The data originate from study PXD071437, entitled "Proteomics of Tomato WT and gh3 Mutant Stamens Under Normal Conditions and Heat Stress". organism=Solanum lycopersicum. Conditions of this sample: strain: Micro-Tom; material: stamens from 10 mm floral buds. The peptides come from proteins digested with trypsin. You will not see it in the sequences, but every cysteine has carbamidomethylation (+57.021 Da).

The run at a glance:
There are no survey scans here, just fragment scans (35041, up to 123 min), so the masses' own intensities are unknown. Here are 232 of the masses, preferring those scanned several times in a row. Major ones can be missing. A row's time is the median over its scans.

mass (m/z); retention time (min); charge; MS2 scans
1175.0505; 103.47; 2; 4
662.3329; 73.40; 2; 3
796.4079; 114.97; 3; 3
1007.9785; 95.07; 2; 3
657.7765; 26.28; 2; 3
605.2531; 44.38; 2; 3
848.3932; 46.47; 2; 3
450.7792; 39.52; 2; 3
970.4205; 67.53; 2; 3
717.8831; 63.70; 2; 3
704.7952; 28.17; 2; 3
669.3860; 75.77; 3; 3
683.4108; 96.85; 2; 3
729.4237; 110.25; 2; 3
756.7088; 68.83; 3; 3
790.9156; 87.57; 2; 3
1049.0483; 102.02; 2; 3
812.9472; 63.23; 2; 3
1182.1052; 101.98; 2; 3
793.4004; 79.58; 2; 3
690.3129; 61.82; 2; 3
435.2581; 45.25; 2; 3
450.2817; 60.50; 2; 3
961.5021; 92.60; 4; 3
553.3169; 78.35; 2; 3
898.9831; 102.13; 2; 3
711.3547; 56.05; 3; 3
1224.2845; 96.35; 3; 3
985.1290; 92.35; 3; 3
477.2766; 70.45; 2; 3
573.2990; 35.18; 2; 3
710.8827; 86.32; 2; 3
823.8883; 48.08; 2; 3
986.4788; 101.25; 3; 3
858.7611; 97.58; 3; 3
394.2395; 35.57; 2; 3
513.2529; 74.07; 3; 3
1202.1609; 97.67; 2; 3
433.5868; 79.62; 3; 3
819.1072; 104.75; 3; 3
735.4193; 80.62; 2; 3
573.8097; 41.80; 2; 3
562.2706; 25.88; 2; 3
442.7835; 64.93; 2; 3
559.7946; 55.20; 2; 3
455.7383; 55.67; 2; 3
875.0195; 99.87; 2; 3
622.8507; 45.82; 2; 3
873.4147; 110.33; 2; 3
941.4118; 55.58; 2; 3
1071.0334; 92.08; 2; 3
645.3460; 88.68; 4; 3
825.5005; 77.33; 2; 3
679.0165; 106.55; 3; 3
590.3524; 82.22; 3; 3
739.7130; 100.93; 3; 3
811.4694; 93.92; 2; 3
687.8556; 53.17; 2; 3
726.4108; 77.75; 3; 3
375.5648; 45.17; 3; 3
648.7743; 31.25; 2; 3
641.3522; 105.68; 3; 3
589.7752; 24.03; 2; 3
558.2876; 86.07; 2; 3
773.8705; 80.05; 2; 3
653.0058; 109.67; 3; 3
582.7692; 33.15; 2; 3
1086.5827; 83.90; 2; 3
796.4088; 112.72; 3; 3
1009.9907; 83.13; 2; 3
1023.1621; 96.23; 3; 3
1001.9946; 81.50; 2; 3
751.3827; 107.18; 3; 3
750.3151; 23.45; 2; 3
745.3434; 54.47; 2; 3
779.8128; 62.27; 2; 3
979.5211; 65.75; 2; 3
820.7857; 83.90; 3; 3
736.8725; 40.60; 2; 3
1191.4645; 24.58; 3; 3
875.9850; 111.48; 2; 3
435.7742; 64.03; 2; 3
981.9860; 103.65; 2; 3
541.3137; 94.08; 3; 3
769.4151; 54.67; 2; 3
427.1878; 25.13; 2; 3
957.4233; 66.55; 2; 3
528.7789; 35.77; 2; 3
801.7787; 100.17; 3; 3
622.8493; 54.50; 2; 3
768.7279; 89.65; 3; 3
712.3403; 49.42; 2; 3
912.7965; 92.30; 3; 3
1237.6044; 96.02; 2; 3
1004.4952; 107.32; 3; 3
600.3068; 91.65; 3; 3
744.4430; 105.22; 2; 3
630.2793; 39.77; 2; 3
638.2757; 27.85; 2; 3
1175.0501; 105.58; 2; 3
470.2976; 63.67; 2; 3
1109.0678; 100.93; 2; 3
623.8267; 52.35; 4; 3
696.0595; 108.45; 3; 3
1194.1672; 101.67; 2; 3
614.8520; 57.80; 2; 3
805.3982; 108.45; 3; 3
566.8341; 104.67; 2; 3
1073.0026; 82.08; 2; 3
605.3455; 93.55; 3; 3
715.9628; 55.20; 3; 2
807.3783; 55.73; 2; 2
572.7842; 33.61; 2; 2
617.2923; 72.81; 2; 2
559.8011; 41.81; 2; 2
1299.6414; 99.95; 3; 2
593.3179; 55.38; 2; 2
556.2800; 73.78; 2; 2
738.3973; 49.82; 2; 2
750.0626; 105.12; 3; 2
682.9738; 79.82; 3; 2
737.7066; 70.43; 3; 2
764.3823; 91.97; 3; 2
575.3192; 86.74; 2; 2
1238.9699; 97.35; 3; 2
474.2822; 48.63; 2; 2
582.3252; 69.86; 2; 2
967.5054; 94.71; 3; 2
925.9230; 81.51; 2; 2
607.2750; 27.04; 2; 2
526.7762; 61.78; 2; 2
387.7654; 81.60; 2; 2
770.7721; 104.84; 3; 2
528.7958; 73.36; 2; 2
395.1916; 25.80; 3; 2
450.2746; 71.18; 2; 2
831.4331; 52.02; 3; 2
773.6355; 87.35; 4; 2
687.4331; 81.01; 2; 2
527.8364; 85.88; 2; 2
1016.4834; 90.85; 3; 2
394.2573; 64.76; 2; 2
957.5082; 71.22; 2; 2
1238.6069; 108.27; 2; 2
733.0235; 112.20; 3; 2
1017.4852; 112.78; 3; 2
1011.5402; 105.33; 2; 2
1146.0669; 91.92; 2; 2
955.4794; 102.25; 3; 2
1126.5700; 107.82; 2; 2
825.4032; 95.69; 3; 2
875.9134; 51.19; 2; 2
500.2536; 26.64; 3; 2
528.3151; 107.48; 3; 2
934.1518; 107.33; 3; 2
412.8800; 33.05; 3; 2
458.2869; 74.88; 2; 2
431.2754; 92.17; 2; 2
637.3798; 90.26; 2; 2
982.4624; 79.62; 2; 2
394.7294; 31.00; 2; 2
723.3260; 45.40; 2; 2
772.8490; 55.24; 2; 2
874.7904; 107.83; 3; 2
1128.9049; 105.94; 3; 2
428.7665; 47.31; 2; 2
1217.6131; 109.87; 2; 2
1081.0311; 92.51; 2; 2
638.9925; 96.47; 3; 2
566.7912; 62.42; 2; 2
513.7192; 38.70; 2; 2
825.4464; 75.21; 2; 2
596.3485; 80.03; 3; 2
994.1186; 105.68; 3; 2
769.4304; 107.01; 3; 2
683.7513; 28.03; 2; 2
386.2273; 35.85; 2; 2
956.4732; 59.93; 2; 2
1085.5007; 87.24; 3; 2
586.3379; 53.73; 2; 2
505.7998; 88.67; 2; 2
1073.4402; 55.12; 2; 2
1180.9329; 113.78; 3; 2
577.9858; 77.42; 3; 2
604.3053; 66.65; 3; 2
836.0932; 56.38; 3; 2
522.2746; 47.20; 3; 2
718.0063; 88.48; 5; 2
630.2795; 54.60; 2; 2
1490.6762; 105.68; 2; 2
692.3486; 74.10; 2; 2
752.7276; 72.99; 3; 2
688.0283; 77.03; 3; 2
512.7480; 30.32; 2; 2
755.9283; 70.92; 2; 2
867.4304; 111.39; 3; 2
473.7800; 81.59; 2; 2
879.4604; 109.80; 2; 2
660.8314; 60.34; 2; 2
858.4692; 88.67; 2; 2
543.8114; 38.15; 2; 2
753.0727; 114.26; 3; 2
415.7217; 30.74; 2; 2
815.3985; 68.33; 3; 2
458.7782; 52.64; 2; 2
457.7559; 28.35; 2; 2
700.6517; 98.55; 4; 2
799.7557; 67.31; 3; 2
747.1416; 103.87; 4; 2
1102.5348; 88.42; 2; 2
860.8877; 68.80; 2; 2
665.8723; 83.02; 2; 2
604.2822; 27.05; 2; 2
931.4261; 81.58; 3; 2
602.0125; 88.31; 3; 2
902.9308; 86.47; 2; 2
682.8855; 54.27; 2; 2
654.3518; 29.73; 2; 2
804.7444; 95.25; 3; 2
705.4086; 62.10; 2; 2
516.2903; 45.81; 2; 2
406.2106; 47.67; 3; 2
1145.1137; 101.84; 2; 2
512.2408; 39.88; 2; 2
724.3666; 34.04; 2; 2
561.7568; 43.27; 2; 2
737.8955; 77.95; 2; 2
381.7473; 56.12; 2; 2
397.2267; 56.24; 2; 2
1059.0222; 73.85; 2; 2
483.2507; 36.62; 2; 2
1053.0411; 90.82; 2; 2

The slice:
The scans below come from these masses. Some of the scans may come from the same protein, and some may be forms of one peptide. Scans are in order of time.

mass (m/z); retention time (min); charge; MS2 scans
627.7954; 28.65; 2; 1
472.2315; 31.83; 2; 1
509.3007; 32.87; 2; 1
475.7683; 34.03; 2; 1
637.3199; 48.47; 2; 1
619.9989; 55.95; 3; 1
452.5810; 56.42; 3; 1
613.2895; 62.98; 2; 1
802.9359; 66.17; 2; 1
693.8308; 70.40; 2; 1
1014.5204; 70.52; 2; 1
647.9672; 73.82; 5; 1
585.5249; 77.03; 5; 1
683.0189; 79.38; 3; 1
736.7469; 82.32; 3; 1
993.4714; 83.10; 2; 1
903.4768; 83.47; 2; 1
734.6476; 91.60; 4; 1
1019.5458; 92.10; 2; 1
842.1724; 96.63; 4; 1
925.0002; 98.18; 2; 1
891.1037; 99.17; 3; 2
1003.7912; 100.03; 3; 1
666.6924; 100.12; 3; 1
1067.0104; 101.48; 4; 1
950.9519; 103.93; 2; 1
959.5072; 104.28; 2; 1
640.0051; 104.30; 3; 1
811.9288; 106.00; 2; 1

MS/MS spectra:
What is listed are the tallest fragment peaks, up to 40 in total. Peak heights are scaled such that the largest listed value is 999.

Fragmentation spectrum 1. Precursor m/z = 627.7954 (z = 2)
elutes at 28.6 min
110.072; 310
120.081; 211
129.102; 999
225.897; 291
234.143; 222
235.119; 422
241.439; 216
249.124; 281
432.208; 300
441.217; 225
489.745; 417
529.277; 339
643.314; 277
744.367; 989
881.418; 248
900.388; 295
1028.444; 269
Fragment ions: 529.277 y4; 643.314 y5; 744.367 y6; 881.418 y7; 441.217 y7(2+); 489.745 y8(2+); 432.208 y7-H2O(2+); 249.124 a2; 235.119 int PH; 110.072 imm. H; 120.081 imm. F
Interpretation: EFPHTNPQER
Confidence: very high
Competing matches: -
Protein: Clustered mitochondria protein homolog (A0A3Q7EIR1)

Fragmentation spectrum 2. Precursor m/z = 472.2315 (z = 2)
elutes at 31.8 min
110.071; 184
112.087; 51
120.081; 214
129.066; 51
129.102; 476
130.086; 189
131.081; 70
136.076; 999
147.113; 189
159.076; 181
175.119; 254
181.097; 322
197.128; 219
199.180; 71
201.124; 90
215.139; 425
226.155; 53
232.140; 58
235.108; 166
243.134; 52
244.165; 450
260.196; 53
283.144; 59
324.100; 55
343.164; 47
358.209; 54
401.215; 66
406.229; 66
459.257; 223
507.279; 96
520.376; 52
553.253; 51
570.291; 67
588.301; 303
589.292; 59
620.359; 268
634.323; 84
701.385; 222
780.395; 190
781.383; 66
Fragment ions: 147.113 y1; 406.229 y4; 507.279 y5; 620.359 y6; 780.395 y7; 324.100 b2; 129.102 y1-H2O; 130.086 y1-NH3; 136.076 imm. Y
Interpretation: YCITGTTK
Confidence: very high
Competing matches: -
Protein: Clustered mitochondria protein homolog (A0A3Q7EIR1)
Likely also present: EIIETNPK/2 at m/z 472.26, with 243.134 b2; 244.165 y2; 358.209 y3; 459.257 y4; 588.301 y5; 701.385 y6

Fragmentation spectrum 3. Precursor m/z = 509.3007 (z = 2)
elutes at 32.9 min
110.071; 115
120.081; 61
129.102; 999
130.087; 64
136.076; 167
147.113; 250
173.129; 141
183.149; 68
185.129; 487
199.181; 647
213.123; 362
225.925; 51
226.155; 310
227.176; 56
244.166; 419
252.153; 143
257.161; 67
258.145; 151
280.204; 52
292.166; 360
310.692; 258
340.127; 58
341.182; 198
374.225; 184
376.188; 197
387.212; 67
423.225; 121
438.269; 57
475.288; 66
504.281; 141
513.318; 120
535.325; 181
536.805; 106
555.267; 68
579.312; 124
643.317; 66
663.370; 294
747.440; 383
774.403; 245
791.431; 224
Fragment ions: 147.113 y1; 475.288 y4; 663.370 y6; 791.431 y7; 227.176 b2; 129.102 y1-H2O; 130.087 y1-NH3; 257.161 y2-H2O; 258.145 y2-NH3; 774.403 y7-NH3; 387.212 y7-H2O(2+); 199.181 a2
Interpretation: LIQSTSIQK
Confidence: high
Competing matches: -
Protein: glucan endo-1,3-beta-D-glucosidase (A0A3Q7EUR9)

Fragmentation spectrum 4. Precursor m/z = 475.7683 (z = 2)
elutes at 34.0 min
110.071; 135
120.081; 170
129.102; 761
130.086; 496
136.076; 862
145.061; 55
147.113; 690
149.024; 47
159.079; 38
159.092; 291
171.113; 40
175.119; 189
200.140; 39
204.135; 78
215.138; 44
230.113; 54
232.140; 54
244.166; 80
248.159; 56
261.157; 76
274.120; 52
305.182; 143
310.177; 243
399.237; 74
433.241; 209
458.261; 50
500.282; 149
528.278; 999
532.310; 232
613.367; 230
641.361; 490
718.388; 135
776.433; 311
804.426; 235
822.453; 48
Fragment ions: 147.113 y1; 310.177 y2; 399.237 b3; 528.278 b4; 641.361 b5; 804.426 b6; 129.102 y1-H2O; 130.086 y1-NH3; 500.282 a4; 613.367 a5; 776.433 a6; 136.076 imm. Y
Interpretation: RLEEIYK
Confidence: high
Competing matches: -
Protein: ABC transporter F family member 4 (ABCF4, A0A3Q7HX06)

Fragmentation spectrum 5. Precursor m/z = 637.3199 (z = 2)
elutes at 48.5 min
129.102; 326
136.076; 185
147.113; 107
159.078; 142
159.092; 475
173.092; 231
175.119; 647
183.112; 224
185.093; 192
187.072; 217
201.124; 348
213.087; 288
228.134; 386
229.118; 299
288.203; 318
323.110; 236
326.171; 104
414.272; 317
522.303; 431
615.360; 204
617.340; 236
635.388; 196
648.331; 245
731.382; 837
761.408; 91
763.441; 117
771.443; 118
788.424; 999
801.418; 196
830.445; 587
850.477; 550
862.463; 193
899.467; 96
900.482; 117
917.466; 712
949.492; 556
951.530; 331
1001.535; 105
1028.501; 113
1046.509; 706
Fragment ions: 175.119 y1; 288.203 y2; 788.424 y7; 917.466 y8; 1046.509 y9; 228.134 b3; 1028.501 y9-H2O
Interpretation: GAVEEGSENLLR
Confidence: high
Competing matches: -
Protein: Sucrose-phosphate synthase (LOC101055573, H9BYP6)

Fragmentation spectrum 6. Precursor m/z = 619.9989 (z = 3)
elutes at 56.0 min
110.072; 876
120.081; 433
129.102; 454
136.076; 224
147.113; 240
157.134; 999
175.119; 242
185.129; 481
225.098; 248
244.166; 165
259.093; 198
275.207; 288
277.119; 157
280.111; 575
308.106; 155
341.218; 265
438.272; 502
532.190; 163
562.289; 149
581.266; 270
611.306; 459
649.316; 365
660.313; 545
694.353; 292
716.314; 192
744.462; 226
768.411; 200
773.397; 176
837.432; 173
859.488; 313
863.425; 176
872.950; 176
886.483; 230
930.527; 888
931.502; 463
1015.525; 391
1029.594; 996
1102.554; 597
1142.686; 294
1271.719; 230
Fragment ions: 147.113 y1; 275.207 y2; 744.462 y6; 859.488 y7; 930.527 y8; 1029.594 y9; 1142.686 y10; 1271.719 y11; 837.432 y15(2+); 872.950 y16(2+); 185.129 b2; 716.314 b7; 129.102 y1-H2O; 157.134 a2
Interpretation: LAGSEEEIVADQELVKK
Confidence: very high
Competing matches: -
Protein: Clustered mitochondria protein homolog (A0A3Q7EIR1)

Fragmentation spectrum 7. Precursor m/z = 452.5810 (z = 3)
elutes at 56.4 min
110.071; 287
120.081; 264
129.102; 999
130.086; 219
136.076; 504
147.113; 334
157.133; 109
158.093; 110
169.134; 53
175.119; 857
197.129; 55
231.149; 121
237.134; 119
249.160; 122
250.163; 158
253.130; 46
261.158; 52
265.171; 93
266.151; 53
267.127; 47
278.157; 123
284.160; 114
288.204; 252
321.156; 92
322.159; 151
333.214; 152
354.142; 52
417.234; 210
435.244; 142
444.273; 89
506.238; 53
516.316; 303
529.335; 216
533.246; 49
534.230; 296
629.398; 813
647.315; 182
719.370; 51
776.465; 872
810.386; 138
Fragment ions: 147.113 y1; 333.214 y3; 529.335 y5; 265.171 y5(2+); 129.102 y1-H2O; 130.086 y1-NH3; 533.246 b5-H2O; 534.230 b5-NH3; 267.127 b5-H2O(2+); 647.315 b6-NH3; 810.386 b7-NH3; 158.093 a2; 266.151 int PVS-H2O; 284.160 int PVS; 110.071 imm. H; 136.076 imm. Y
Interpretation: QGDIHLYPVSVK
Confidence: high
Competing matches: -
Protein: Clustered mitochondria protein homolog (A0A3Q7EIR1)

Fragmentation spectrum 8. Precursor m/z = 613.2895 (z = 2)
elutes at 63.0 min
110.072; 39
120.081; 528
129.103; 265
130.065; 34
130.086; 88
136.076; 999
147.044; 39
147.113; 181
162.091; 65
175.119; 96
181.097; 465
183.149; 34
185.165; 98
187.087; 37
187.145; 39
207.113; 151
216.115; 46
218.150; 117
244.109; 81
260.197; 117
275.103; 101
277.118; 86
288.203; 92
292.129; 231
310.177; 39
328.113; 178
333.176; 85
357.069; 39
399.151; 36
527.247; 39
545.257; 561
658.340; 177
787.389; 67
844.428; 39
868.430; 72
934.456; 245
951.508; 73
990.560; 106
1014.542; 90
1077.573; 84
Fragment ions: 147.113 y1; 218.150 y2; 333.176 y3; 545.257 y5; 658.340 y6; 787.389 y7; 934.456 y8; 292.129 b2; 129.103 y1-H2O; 130.086 y1-NH3; 527.247 y5-H2O; 275.103 b2-NH3; 277.118 int FE; 328.113 int PDD; 399.151 int PDDA; 120.081 imm. F; 136.076 imm. Y
Interpretation: YQFELPDDAK
Confidence: very high
Competing matches: -
Protein: Clustered mitochondria protein homolog (A0A3Q7EIR1)

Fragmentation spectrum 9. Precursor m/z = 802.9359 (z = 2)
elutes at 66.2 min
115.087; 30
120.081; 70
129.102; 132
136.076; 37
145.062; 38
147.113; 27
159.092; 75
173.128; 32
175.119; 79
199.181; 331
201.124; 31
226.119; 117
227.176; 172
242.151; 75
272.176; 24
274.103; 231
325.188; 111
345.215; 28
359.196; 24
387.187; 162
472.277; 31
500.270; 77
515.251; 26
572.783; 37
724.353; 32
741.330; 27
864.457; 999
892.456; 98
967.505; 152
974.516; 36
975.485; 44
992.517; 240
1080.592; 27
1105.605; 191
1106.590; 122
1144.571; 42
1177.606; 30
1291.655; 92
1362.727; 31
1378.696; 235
Fragment ions: 175.119 y1; 864.457 y8; 992.517 y9; 1105.605 y10; 1291.655 y12; 1378.696 y13; 227.176 b2; 500.270 b5; 975.485 y9-NH3; 199.181 a2; 472.277 a5; 145.062 int SG; 173.128 int IS-CO; 201.124 int IS; 226.119 int QP; 242.151 int LQ; 274.103 int SGE; 387.187 int ISGE; 120.081 imm. F
Interpretation: LISGELQPTSGTVFR
Confidence: high
Competing matches: -
Protein: ABC transporter F family member 4 (ABCF4, A0A3Q7HX06)

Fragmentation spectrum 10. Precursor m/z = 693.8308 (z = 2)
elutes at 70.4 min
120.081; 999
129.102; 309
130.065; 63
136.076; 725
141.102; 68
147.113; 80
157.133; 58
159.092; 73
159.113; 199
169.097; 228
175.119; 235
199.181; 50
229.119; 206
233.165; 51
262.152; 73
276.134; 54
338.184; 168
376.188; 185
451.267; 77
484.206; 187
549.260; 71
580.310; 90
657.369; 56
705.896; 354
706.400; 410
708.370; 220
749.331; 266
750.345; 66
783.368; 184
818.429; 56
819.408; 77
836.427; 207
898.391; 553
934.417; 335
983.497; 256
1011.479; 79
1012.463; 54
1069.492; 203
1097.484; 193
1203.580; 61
Fragment ions: 175.119 y1; 262.152 y2; 549.260 y5; 783.368 y7; 898.391 y8; 1011.479 y9; 229.119 b2; 376.188 b3; 120.081 imm. F; 136.076 imm. Y
Interpretation: LDFIDAYSAESR
Confidence: very high
Competing matches: -
Protein: ABC transporter F family member 4 (ABCF4, A0A3Q7HX06)

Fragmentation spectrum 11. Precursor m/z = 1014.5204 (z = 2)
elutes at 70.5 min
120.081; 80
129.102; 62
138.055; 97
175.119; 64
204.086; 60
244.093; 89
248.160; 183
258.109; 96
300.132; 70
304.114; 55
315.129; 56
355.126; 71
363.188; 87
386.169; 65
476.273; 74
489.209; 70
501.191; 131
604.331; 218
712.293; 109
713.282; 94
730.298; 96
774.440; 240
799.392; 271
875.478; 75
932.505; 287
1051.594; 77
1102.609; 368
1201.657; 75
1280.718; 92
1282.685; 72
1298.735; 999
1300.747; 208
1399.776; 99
Fragment ions: 248.160 y2; 363.188 y3; 476.273 y4; 604.331 y6; 774.440 y8; 875.478 y9; 932.505 y10; 1102.609 y12; 1201.657 y13; 1298.735 y14; 1399.776 y15; 258.109 b3; 386.169 b4; 501.191 b5; 730.298 b7; 129.102 y1-H2O; 1280.718 y14-H2O; 712.293 b7-H2O; 713.282 b7-NH3; 244.093 int QD; 315.129 int GEQ
Interpretation: AGEQDQTPVGLGTGLGALDTK
Confidence: very high
Competing matches: -
Protein: Clustered mitochondria protein homolog (A0A3Q7EIR1)

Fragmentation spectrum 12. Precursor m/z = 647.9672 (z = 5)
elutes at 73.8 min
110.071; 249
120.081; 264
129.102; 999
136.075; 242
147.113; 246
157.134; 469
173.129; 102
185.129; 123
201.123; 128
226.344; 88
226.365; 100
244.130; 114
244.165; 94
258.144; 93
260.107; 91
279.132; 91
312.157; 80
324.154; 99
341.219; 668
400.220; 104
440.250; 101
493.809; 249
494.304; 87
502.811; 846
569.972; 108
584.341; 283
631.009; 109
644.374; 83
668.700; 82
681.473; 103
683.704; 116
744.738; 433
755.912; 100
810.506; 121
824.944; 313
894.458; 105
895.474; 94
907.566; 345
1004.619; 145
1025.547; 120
Fragment ions: 147.113 y1; 244.165 y2; 341.219 y3; 681.473 y6; 810.506 y7; 907.566 y8; 1004.619 y9; 502.811 y9(2+); 185.129 b2; 584.341 b6; 895.474 b9; 755.912 b14(2+); 631.009 b18(3+); 668.700 b19(3+); 744.738 b21(3+); 129.102 y1-H2O; 493.809 y9-H2O(2+); 494.304 y9-NH3(2+); 157.134 a2; 644.374 parent-H2O(5+); 244.130 int KD; 258.144 int SGL; 312.157 int PVD; 324.154 int PPE; 400.220 int KDGV; 440.250 int PVDK; 110.071 imm. H; 136.075 imm. Y
Interpretation: AIKDGVPVDKPIYNHVSGLLDPPEVIKPPK
Confidence: high
Competing matches: -
Protein: Phosphoribulokinase (LOC101255322, A0A3Q7HR13)

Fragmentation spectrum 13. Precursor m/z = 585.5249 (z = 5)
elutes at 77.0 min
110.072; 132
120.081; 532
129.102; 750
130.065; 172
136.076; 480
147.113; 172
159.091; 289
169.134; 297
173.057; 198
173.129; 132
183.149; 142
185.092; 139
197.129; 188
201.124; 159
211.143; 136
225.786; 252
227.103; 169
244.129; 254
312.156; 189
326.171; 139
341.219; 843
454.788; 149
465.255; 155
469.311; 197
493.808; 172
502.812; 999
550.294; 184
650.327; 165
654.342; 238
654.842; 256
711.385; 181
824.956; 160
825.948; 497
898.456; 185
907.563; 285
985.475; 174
Compared with scan 12, the neutral mass is about 312.21 Da lighter. Recurring here: that scan's y1, y3, y8 and y9(2+).
Fragment ions: 147.113 y1; 341.219 y3; 469.311 y4; 907.563 y8; 502.812 y9(2+); 173.057 b2; 129.102 y1-H2O; 493.808 y9-H2O(2+); 244.129 a3; 312.156 int PVD; 326.171 int LDP; 110.072 imm. H; 136.076 imm. Y
Interpretation: DGVPVDKPIYNHVSGLLDPPEVIKPPK
Confidence: low
Competing matches: -
Protein: Phosphoribulokinase (LOC101255322, A0A3Q7HR13), if the peptide is right

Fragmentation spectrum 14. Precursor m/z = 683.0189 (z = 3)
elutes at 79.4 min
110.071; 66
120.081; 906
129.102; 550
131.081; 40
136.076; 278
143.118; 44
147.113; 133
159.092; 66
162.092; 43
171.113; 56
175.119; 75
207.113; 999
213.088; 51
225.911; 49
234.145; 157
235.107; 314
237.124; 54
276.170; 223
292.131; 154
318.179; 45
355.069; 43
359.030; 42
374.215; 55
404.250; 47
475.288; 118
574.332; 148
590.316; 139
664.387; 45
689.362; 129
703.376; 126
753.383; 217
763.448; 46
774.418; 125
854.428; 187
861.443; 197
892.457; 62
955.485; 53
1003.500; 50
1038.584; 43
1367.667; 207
Fragment ions: 147.113 y1; 234.145 y2; 404.250 y4; 475.288 y5; 590.316 y6; 753.383 y7; 854.428 y8; 955.485 y9; 1367.667 y13; 235.107 b2; 292.131 b3; 892.457 b8; 129.102 y1-H2O; 207.113 a2; 143.118 int GL-CO; 171.113 int GL; 213.088 int PD; 276.170 int FK; 318.179 int FGL; 120.081 imm. F; 136.076 imm. Y
Interpretation: SFGLFKPDLSTTYDAGLSK
Confidence: very high
Competing matches: -
Protein: glucan endo-1,3-beta-D-glucosidase (A0A3Q7EUR9)

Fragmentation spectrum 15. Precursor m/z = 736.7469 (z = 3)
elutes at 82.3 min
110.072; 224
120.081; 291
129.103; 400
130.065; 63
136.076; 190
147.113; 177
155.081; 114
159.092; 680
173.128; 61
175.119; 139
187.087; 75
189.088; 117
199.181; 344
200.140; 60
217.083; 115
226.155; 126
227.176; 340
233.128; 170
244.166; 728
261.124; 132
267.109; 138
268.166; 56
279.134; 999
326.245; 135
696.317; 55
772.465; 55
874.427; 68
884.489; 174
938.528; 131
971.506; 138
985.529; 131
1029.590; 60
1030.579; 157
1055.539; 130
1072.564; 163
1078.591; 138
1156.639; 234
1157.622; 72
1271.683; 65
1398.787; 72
Fragment ions: 147.113 y1; 244.166 y2; 884.489 y8; 971.506 y9; 1072.564 y10; 227.176 b2; 326.245 b3; 938.528 b9; 129.103 y1-H2O; 226.155 y2-H2O; 1055.539 y10-NH3; 199.181 a2
Interpretation: IIVVNVGNEVVTSGDQNLIPK
Confidence: high
Competing matches: -
Protein: glucan endo-1,3-beta-D-glucosidase (A0A3Q7EUR9)

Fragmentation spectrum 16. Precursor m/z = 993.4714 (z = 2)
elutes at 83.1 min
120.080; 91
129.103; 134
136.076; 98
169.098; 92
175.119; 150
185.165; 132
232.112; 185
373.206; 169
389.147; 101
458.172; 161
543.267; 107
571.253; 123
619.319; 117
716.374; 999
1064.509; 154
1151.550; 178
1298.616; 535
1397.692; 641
Fragment ions: 175.119 y1; 619.319 y5; 716.374 y6; 1064.509 y9; 1151.550 y10; 1298.616 y11; 1397.692 y12; 389.147 b3; 458.172 b4-H2O; 571.253 b5-H2O; 232.112 a2; 120.080 imm. F; 136.076 imm. Y
Interpretation: CVESIVFSSFNPPPSYR
Confidence: very high
Competing matches: -
Protein: Clustered mitochondria protein homolog (A0A3Q7EIR1)

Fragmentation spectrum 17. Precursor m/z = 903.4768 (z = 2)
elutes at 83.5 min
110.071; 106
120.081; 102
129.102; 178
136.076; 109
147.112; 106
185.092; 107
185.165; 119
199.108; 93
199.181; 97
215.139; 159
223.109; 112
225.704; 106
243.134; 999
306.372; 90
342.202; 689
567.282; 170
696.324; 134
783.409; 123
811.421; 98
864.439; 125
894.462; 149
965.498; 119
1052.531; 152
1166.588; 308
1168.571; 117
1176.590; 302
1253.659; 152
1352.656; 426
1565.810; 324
Fragment ions: none
Interpretation: none found

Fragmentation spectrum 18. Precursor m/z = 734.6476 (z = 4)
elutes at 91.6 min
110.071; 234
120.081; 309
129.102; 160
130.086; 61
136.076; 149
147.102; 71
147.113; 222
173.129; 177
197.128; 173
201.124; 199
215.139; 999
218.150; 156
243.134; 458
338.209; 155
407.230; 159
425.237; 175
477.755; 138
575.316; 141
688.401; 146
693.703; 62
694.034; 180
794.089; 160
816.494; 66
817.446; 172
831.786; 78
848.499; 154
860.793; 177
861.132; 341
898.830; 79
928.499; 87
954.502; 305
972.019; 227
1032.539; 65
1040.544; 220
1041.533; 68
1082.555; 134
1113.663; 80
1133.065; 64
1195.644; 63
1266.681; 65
Fragment ions: 147.113 y1; 218.150 y2; 575.316 y6; 688.401 y7; 817.446 y8; 954.502 y9; 477.755 y9(2+); 1082.555 y10; 1195.644 y11; 1266.681 y12; 693.703 y20(3+); 794.089 y23(3+); 831.786 y24(3+); 860.793 y25(3+); 243.134 b2; 129.102 y1-H2O; 130.086 y1-NH3; 201.124 y2-NH3; 338.209 b3-H2O; 425.237 b4-H2O; 215.139 a2; 110.071 imm. H; 861.132 y25(3+) iso1
Interpretation: ELLSLSTLHSSLSTSLALQHEIGSNVAK
Confidence: very high
Competing matches: -
Protein: Clustered mitochondria protein homolog (A0A3Q7EIR1)

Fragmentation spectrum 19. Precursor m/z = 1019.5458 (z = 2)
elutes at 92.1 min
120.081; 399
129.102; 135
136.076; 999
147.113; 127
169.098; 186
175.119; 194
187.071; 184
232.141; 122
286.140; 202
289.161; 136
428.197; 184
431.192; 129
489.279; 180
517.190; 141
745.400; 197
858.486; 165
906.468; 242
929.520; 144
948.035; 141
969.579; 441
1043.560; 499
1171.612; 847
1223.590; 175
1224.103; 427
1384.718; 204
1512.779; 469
Fragment ions: 175.119 y1; 232.141 y2; 289.161 y3; 489.279 y5; 745.400 y8; 858.486 y9; 929.520 y10; 1043.560 y11; 1171.612 y12; 1384.718 y14; 1512.779 y15; 906.468 y18(2+); 169.098 int PA; 428.197 int PAMQ
Interpretation: LLPAMQNVQNALNAASLGGR
Confidence: very high
Competing matches: -
Protein: glucan endo-1,3-beta-D-glucosidase (A0A3Q7EUR9)

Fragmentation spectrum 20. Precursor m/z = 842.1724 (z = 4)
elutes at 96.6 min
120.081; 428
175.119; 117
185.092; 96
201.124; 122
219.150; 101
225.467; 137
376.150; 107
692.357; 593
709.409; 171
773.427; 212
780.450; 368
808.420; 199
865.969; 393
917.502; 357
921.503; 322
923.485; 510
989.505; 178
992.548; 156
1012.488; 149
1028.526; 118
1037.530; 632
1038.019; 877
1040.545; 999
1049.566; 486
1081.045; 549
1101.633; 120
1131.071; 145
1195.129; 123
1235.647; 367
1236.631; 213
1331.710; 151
Fragment ions: 175.119 y1; 709.409 y6; 780.450 y7; 917.502 y8; 1101.633 y10; 1331.710 y12; 773.427 y14(2+); 865.969 y16(2+); 923.485 y17(2+); 1037.530 y19(2+); 1081.045 y20(2+); 1028.526 y19-H2O(2+); 219.150 a2; 185.092 int SP; 120.081 imm. F
Interpretation: FVQDLCTLEVSPMDGQTLTEALHAHGINLR
Confidence: high
Competing matches: -
Protein: Clustered mitochondria protein homolog (A0A3Q7EIR1)

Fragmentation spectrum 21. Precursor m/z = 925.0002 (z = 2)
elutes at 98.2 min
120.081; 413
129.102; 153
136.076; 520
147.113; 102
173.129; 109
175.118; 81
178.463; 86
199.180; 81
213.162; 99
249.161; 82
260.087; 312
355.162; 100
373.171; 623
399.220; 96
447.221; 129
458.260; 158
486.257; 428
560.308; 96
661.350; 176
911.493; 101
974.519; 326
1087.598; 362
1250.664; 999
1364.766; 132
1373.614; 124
Fragment ions: 147.113 y1; 447.221 y4; 560.308 y5; 661.350 y6; 974.519 y9; 1087.598 y10; 1250.664 y11; 373.171 b4; 486.257 b5; 129.102 y1-H2O; 355.162 b4-H2O; 173.129 a2; 458.260 a5; 260.087 int SGD; 136.076 imm. Y
Interpretation: LSGDLIYLDVVTLEGNK
Confidence: very high
Competing matches: -
Protein: Clustered mitochondria protein homolog (A0A3Q7EIR1)

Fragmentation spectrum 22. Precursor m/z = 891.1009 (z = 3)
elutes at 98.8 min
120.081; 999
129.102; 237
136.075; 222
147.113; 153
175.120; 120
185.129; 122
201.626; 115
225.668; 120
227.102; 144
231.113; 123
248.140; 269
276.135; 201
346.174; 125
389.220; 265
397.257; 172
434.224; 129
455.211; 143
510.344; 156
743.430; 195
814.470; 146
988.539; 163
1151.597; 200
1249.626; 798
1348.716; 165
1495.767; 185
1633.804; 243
Fragment ions: 147.113 y1; 397.257 y3; 510.344 y4; 988.539 y8; 1249.626 y10; 1348.716 y11; 1495.767 y12; 276.135 b2; 389.220 b3; 129.102 y1-H2O; 248.140 a2; 227.102 int PE; 120.081 imm. F; 136.075 imm. Y
Interpretation: QFLLDAPETCFVTCYDLSLHIK with an M+1 precursor
Confidence: high
Competing matches: -
Protein: Clustered mitochondria protein homolog (A0A3Q7EIR1)

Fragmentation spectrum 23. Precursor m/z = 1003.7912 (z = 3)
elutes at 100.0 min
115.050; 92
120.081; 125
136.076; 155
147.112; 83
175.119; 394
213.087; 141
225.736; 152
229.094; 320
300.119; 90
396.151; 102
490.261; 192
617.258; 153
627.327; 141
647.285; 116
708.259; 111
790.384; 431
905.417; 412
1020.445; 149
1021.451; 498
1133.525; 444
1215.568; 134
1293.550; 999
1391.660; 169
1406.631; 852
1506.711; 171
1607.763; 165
Fragment ions: 175.119 y1; 490.261 y4; 627.327 y5; 790.384 y6; 905.417 y7; 1020.445 y8; 1133.525 y9; 1293.550 y10; 647.285 y10(2+); 1406.631 y11; 115.050 b2; 229.094 b3; 213.087 int PD; 300.119 int PDS; 136.076 imm. Y
Interpretation: GGNPDSNTLISDMTTVICLDDYHSLDR
Confidence: high
Competing matches: -
Protein: Phosphoribulokinase (LOC101255322, A0A3Q7HR13)

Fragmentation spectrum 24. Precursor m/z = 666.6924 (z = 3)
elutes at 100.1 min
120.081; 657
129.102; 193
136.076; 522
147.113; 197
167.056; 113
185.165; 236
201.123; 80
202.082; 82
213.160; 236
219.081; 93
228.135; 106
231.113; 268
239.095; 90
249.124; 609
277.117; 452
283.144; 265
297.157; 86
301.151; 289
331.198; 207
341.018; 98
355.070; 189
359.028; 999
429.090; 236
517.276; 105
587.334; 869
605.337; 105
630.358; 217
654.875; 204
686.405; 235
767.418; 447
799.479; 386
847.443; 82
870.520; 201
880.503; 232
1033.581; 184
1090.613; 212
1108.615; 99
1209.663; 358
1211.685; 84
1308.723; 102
Fragment ions: 147.113 y1; 517.276 y4; 630.358 y5; 767.418 y6; 880.503 y7; 1108.615 y9; 1209.663 y10; 605.337 y10(2+); 1308.723 y11; 654.875 y11(2+); 277.117 b2; 129.102 y1-H2O; 1090.613 y9-H2O; 249.124 a2; 301.151 int NSV; 120.081 imm. F
Interpretation: EFLNSVVTDIIHLQNQK
Confidence: very high
Competing matches: -
Protein: ABC transporter F family member 4 (ABCF4, A0A3Q7HX06)

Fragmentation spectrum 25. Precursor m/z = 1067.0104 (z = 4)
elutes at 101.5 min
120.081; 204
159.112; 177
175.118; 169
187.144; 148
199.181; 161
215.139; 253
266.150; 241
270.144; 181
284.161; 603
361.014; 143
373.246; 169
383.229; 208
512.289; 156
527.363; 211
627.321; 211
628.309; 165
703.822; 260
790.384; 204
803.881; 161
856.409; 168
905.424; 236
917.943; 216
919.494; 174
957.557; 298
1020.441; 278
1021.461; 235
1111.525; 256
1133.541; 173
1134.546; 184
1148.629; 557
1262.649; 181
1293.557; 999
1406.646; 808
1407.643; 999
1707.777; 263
Fragment ions: 175.118 y1; 627.321 y5; 790.384 y6; 905.424 y7; 1020.441 y8; 1293.557 y10; 1406.646 y11; 703.822 y11(2+); 803.881 y13(2+); 1707.777 y14; 215.139 b2; 284.161 b3-H2O; 383.229 b4-H2O; 187.144 a2; 120.081 imm. F; 1407.643 y11 iso1
Interpretation: LTSVFGGAAEPPKGGNPDSNTLISDMTTVICLDDYHSLDR with an M+1 precursor
Confidence: high
Competing matches: -
Protein: Phosphoribulokinase (LOC101255322, A0A3Q7HR13)

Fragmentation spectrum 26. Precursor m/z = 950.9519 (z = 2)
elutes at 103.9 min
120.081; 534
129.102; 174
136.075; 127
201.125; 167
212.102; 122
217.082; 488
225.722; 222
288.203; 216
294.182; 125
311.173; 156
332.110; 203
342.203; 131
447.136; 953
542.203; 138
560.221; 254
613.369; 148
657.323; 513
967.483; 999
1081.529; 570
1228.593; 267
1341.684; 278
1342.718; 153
Fragment ions: 294.182 y2; 657.323 y5; 967.483 y8; 1081.529 y9; 1228.593 y10; 1341.684 y11; 217.082 b2; 332.110 b3; 447.136 b4; 560.221 b5; 129.102 y1-H2O; 542.203 b5-H2O; 212.102 int NP; 311.173 int PNV; 342.203 int DIL; 120.081 imm. F
Interpretation: DTDDILFNPNVFTDFK
Confidence: very high
Competing matches: -
Protein: Clustered mitochondria protein homolog (A0A3Q7EIR1)

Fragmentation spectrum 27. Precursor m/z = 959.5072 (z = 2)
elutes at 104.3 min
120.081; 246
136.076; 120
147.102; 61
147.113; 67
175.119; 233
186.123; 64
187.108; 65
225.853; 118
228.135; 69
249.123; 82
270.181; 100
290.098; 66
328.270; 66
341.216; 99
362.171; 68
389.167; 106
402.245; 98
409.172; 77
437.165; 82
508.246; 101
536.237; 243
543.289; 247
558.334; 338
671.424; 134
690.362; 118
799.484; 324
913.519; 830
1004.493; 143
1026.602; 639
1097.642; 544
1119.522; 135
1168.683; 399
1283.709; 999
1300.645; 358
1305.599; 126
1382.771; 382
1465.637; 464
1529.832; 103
Fragment ions: 175.119 y1; 402.245 y3; 558.334 y5; 671.424 y6; 799.484 y8; 913.519 y9; 1026.602 y10; 1097.642 y11; 1168.683 y12; 1283.709 y13; 1382.771 y14; 1529.832 y15; 187.108 b2; 389.167 b4; 536.237 b5; 1119.522 b11; 228.135 int IN; 270.181 int IGV; 290.098 int SSD; 341.216 int AIGV; 362.171 int DFV; 437.165 int SSDF; 120.081 imm. F
Interpretation: VSSDFVDAAINGAIGVINR
Confidence: very high
Competing matches: -
Protein: Clustered mitochondria protein homolog (A0A3Q7EIR1)

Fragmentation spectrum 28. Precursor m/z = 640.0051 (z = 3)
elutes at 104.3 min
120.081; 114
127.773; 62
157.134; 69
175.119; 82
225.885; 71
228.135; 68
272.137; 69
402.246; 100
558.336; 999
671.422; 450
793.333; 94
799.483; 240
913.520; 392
The same neutral mass as scan 27, in a different charge state and at about the same time. Shared peaks include scan 27's y1, y3, y5, y6, y8 and y9.
Fragment ions: 175.119 y1; 402.246 y3; 558.336 y5; 671.422 y6; 799.483 y8; 913.520 y9; 272.137 y2-NH3; 228.135 int IN; 120.081 imm. F
Interpretation: VSSDFVDAAINGAIGVINR
Confidence: high
Competing matches: -
Protein: Clustered mitochondria protein homolog (A0A3Q7EIR1)

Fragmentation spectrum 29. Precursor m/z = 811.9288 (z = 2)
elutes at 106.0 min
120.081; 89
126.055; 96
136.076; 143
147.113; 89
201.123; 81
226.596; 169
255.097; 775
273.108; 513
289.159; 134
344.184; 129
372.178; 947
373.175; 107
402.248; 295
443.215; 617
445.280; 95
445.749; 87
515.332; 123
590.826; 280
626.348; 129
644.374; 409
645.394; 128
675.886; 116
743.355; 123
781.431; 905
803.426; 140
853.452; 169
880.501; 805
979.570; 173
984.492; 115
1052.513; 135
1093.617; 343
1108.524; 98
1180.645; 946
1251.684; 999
Fragment ions: 289.159 y3; 402.248 y4; 515.332 y5; 644.374 y6; 781.431 y7; 880.501 y8; 979.570 y9; 1093.617 y10; 1180.645 y11; 590.826 y11(2+); 1251.684 y12; 626.348 y12(2+); 675.886 y13(2+); 273.108 b2; 372.178 b3; 443.215 b4; 743.355 b7; 1108.524 b10; 255.097 b2-H2O; 344.184 a3; 803.426 parent-NH3(2+)
Interpretation: [+42.0106]-TEVASNVVHEILGGR
Confidence: very high
Competing matches: -
Protein: ABC transporter F family member 4 (ABCF4, A0A3Q7HX06)
Likely also present: KGYEVLYMVDAIDEYSIGQLK/3 at m/z 812.08, with 147.113 y1; 445.280 y4; 645.394 y6; 853.452 b7; 984.492 b8

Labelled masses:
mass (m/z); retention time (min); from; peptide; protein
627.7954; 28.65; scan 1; EFPHTNPQER; Clustered mitochondria protein homolog (A0A3Q7EIR1)
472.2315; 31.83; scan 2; YCITGTTK; Clustered mitochondria protein homolog (A0A3Q7EIR1)
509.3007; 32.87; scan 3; LIQSTSIQK; glucan endo-1,3-beta-D-glucosidase (A0A3Q7EUR9)
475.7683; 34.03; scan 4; RLEEIYK; ABCF4
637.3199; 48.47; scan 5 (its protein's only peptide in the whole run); GAVEEGSENLLR; Sucrose-phosphate synthase (H9BYP6) (rests on one peptide)
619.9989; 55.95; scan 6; LAGSEEEIVADQELVKK; Clustered mitochondria protein homolog (A0A3Q7EIR1)
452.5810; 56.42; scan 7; QGDIHLYPVSVK; Clustered mitochondria protein homolog (A0A3Q7EIR1)
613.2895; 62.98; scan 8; YQFELPDDAK; Clustered mitochondria protein homolog (A0A3Q7EIR1)
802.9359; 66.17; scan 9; LISGELQPTSGTVFR; ABCF4
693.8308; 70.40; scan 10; LDFIDAYSAESR; ABCF4
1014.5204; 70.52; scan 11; AGEQDQTPVGLGTGLGALDTK; Clustered mitochondria protein homolog (A0A3Q7EIR1)
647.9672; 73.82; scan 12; AIKDGVPVDKPIYNHVSGLLDPPEVIKPPK; Phosphoribulokinase (A0A3Q7HR13)
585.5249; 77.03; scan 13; DGVPVDKPIYNHVSGLLDPPEVIKPPK (uncertain); Phosphoribulokinase (A0A3Q7HR13), if the peptide is right
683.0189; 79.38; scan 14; SFGLFKPDLSTTYDAGLSK; glucan endo-1,3-beta-D-glucosidase (A0A3Q7EUR9)
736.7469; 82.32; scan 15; IIVVNVGNEVVTSGDQNLIPK; glucan endo-1,3-beta-D-glucosidase (A0A3Q7EUR9)
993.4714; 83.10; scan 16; CVESIVFSSFNPPPSYR; Clustered mitochondria protein homolog (A0A3Q7EIR1)
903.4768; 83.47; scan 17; unassigned; -
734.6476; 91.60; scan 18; ELLSLSTLHSSLSTSLALQHEIGSNVAK; Clustered mitochondria protein homolog (A0A3Q7EIR1)
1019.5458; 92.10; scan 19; LLPAMQNVQNALNAASLGGR; glucan endo-1,3-beta-D-glucosidase (A0A3Q7EUR9)
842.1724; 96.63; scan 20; FVQDLCTLEVSPMDGQTLTEALHAHGINLR; Clustered mitochondria protein homolog (A0A3Q7EIR1)
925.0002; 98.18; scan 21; LSGDLIYLDVVTLEGNK; Clustered mitochondria protein homolog (A0A3Q7EIR1)
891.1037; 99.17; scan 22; QFLLDAPETCFVTCYDLSLHIK with an M+1 precursor; Clustered mitochondria protein homolog (A0A3Q7EIR1)
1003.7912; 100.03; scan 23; GGNPDSNTLISDMTTVICLDDYHSLDR; Phosphoribulokinase (A0A3Q7HR13)
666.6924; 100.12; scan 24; EFLNSVVTDIIHLQNQK; ABCF4
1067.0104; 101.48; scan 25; LTSVFGGAAEPPKGGNPDSNTLISDMTTVICLDDYHSLDR with an M+1 precursor; Phosphoribulokinase (A0A3Q7HR13)
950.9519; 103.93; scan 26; DTDDILFNPNVFTDFK; Clustered mitochondria protein homolog (A0A3Q7EIR1)
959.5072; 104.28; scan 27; VSSDFVDAAINGAIGVINR; Clustered mitochondria protein homolog (A0A3Q7EIR1)
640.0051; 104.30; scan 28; VSSDFVDAAINGAIGVINR; Clustered mitochondria protein homolog (A0A3Q7EIR1)
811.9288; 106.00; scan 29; [+42.0106]-TEVASNVVHEILGGR; ABCF4

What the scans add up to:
- Scans 1, 2, 6, 7, 8, 11, 16, 18, 20, 21, 22, 26, 27 and 28: 13 peptides of Clustered mitochondria protein homolog (A0A3Q7EIR1). These scans cover residues 109-120, 142-163, 210-237, 275-291, 293-317, 427-436, 446-464, 787-819, 832-861, 986-995 and 1420-1440 of its 1450 residues.
- Scans 3, 14, 15 and 19: 4 peptides of glucan endo-1,3-beta-D-glucosidase (A0A3Q7EUR9). These scans cover residues 49-57, 114-154 and 332-350 of its 836 residues.
- Scans 4, 9, 10, 24 and 29: 5 peptides of ABC transporter F family member 4 (ABCF4, A0A3Q7HX06). These scans cover residues 2-16, 302-308, 310-321, 400-416 and 552-566 of its 716 residues.
- Scans 12, 23 and 25: 3 peptides of Phosphoribulokinase (LOC101255322, A0A3Q7HR13). These scans cover residues 74-113 and 140-169 of its 400 residues. Scan 13 may belong here too.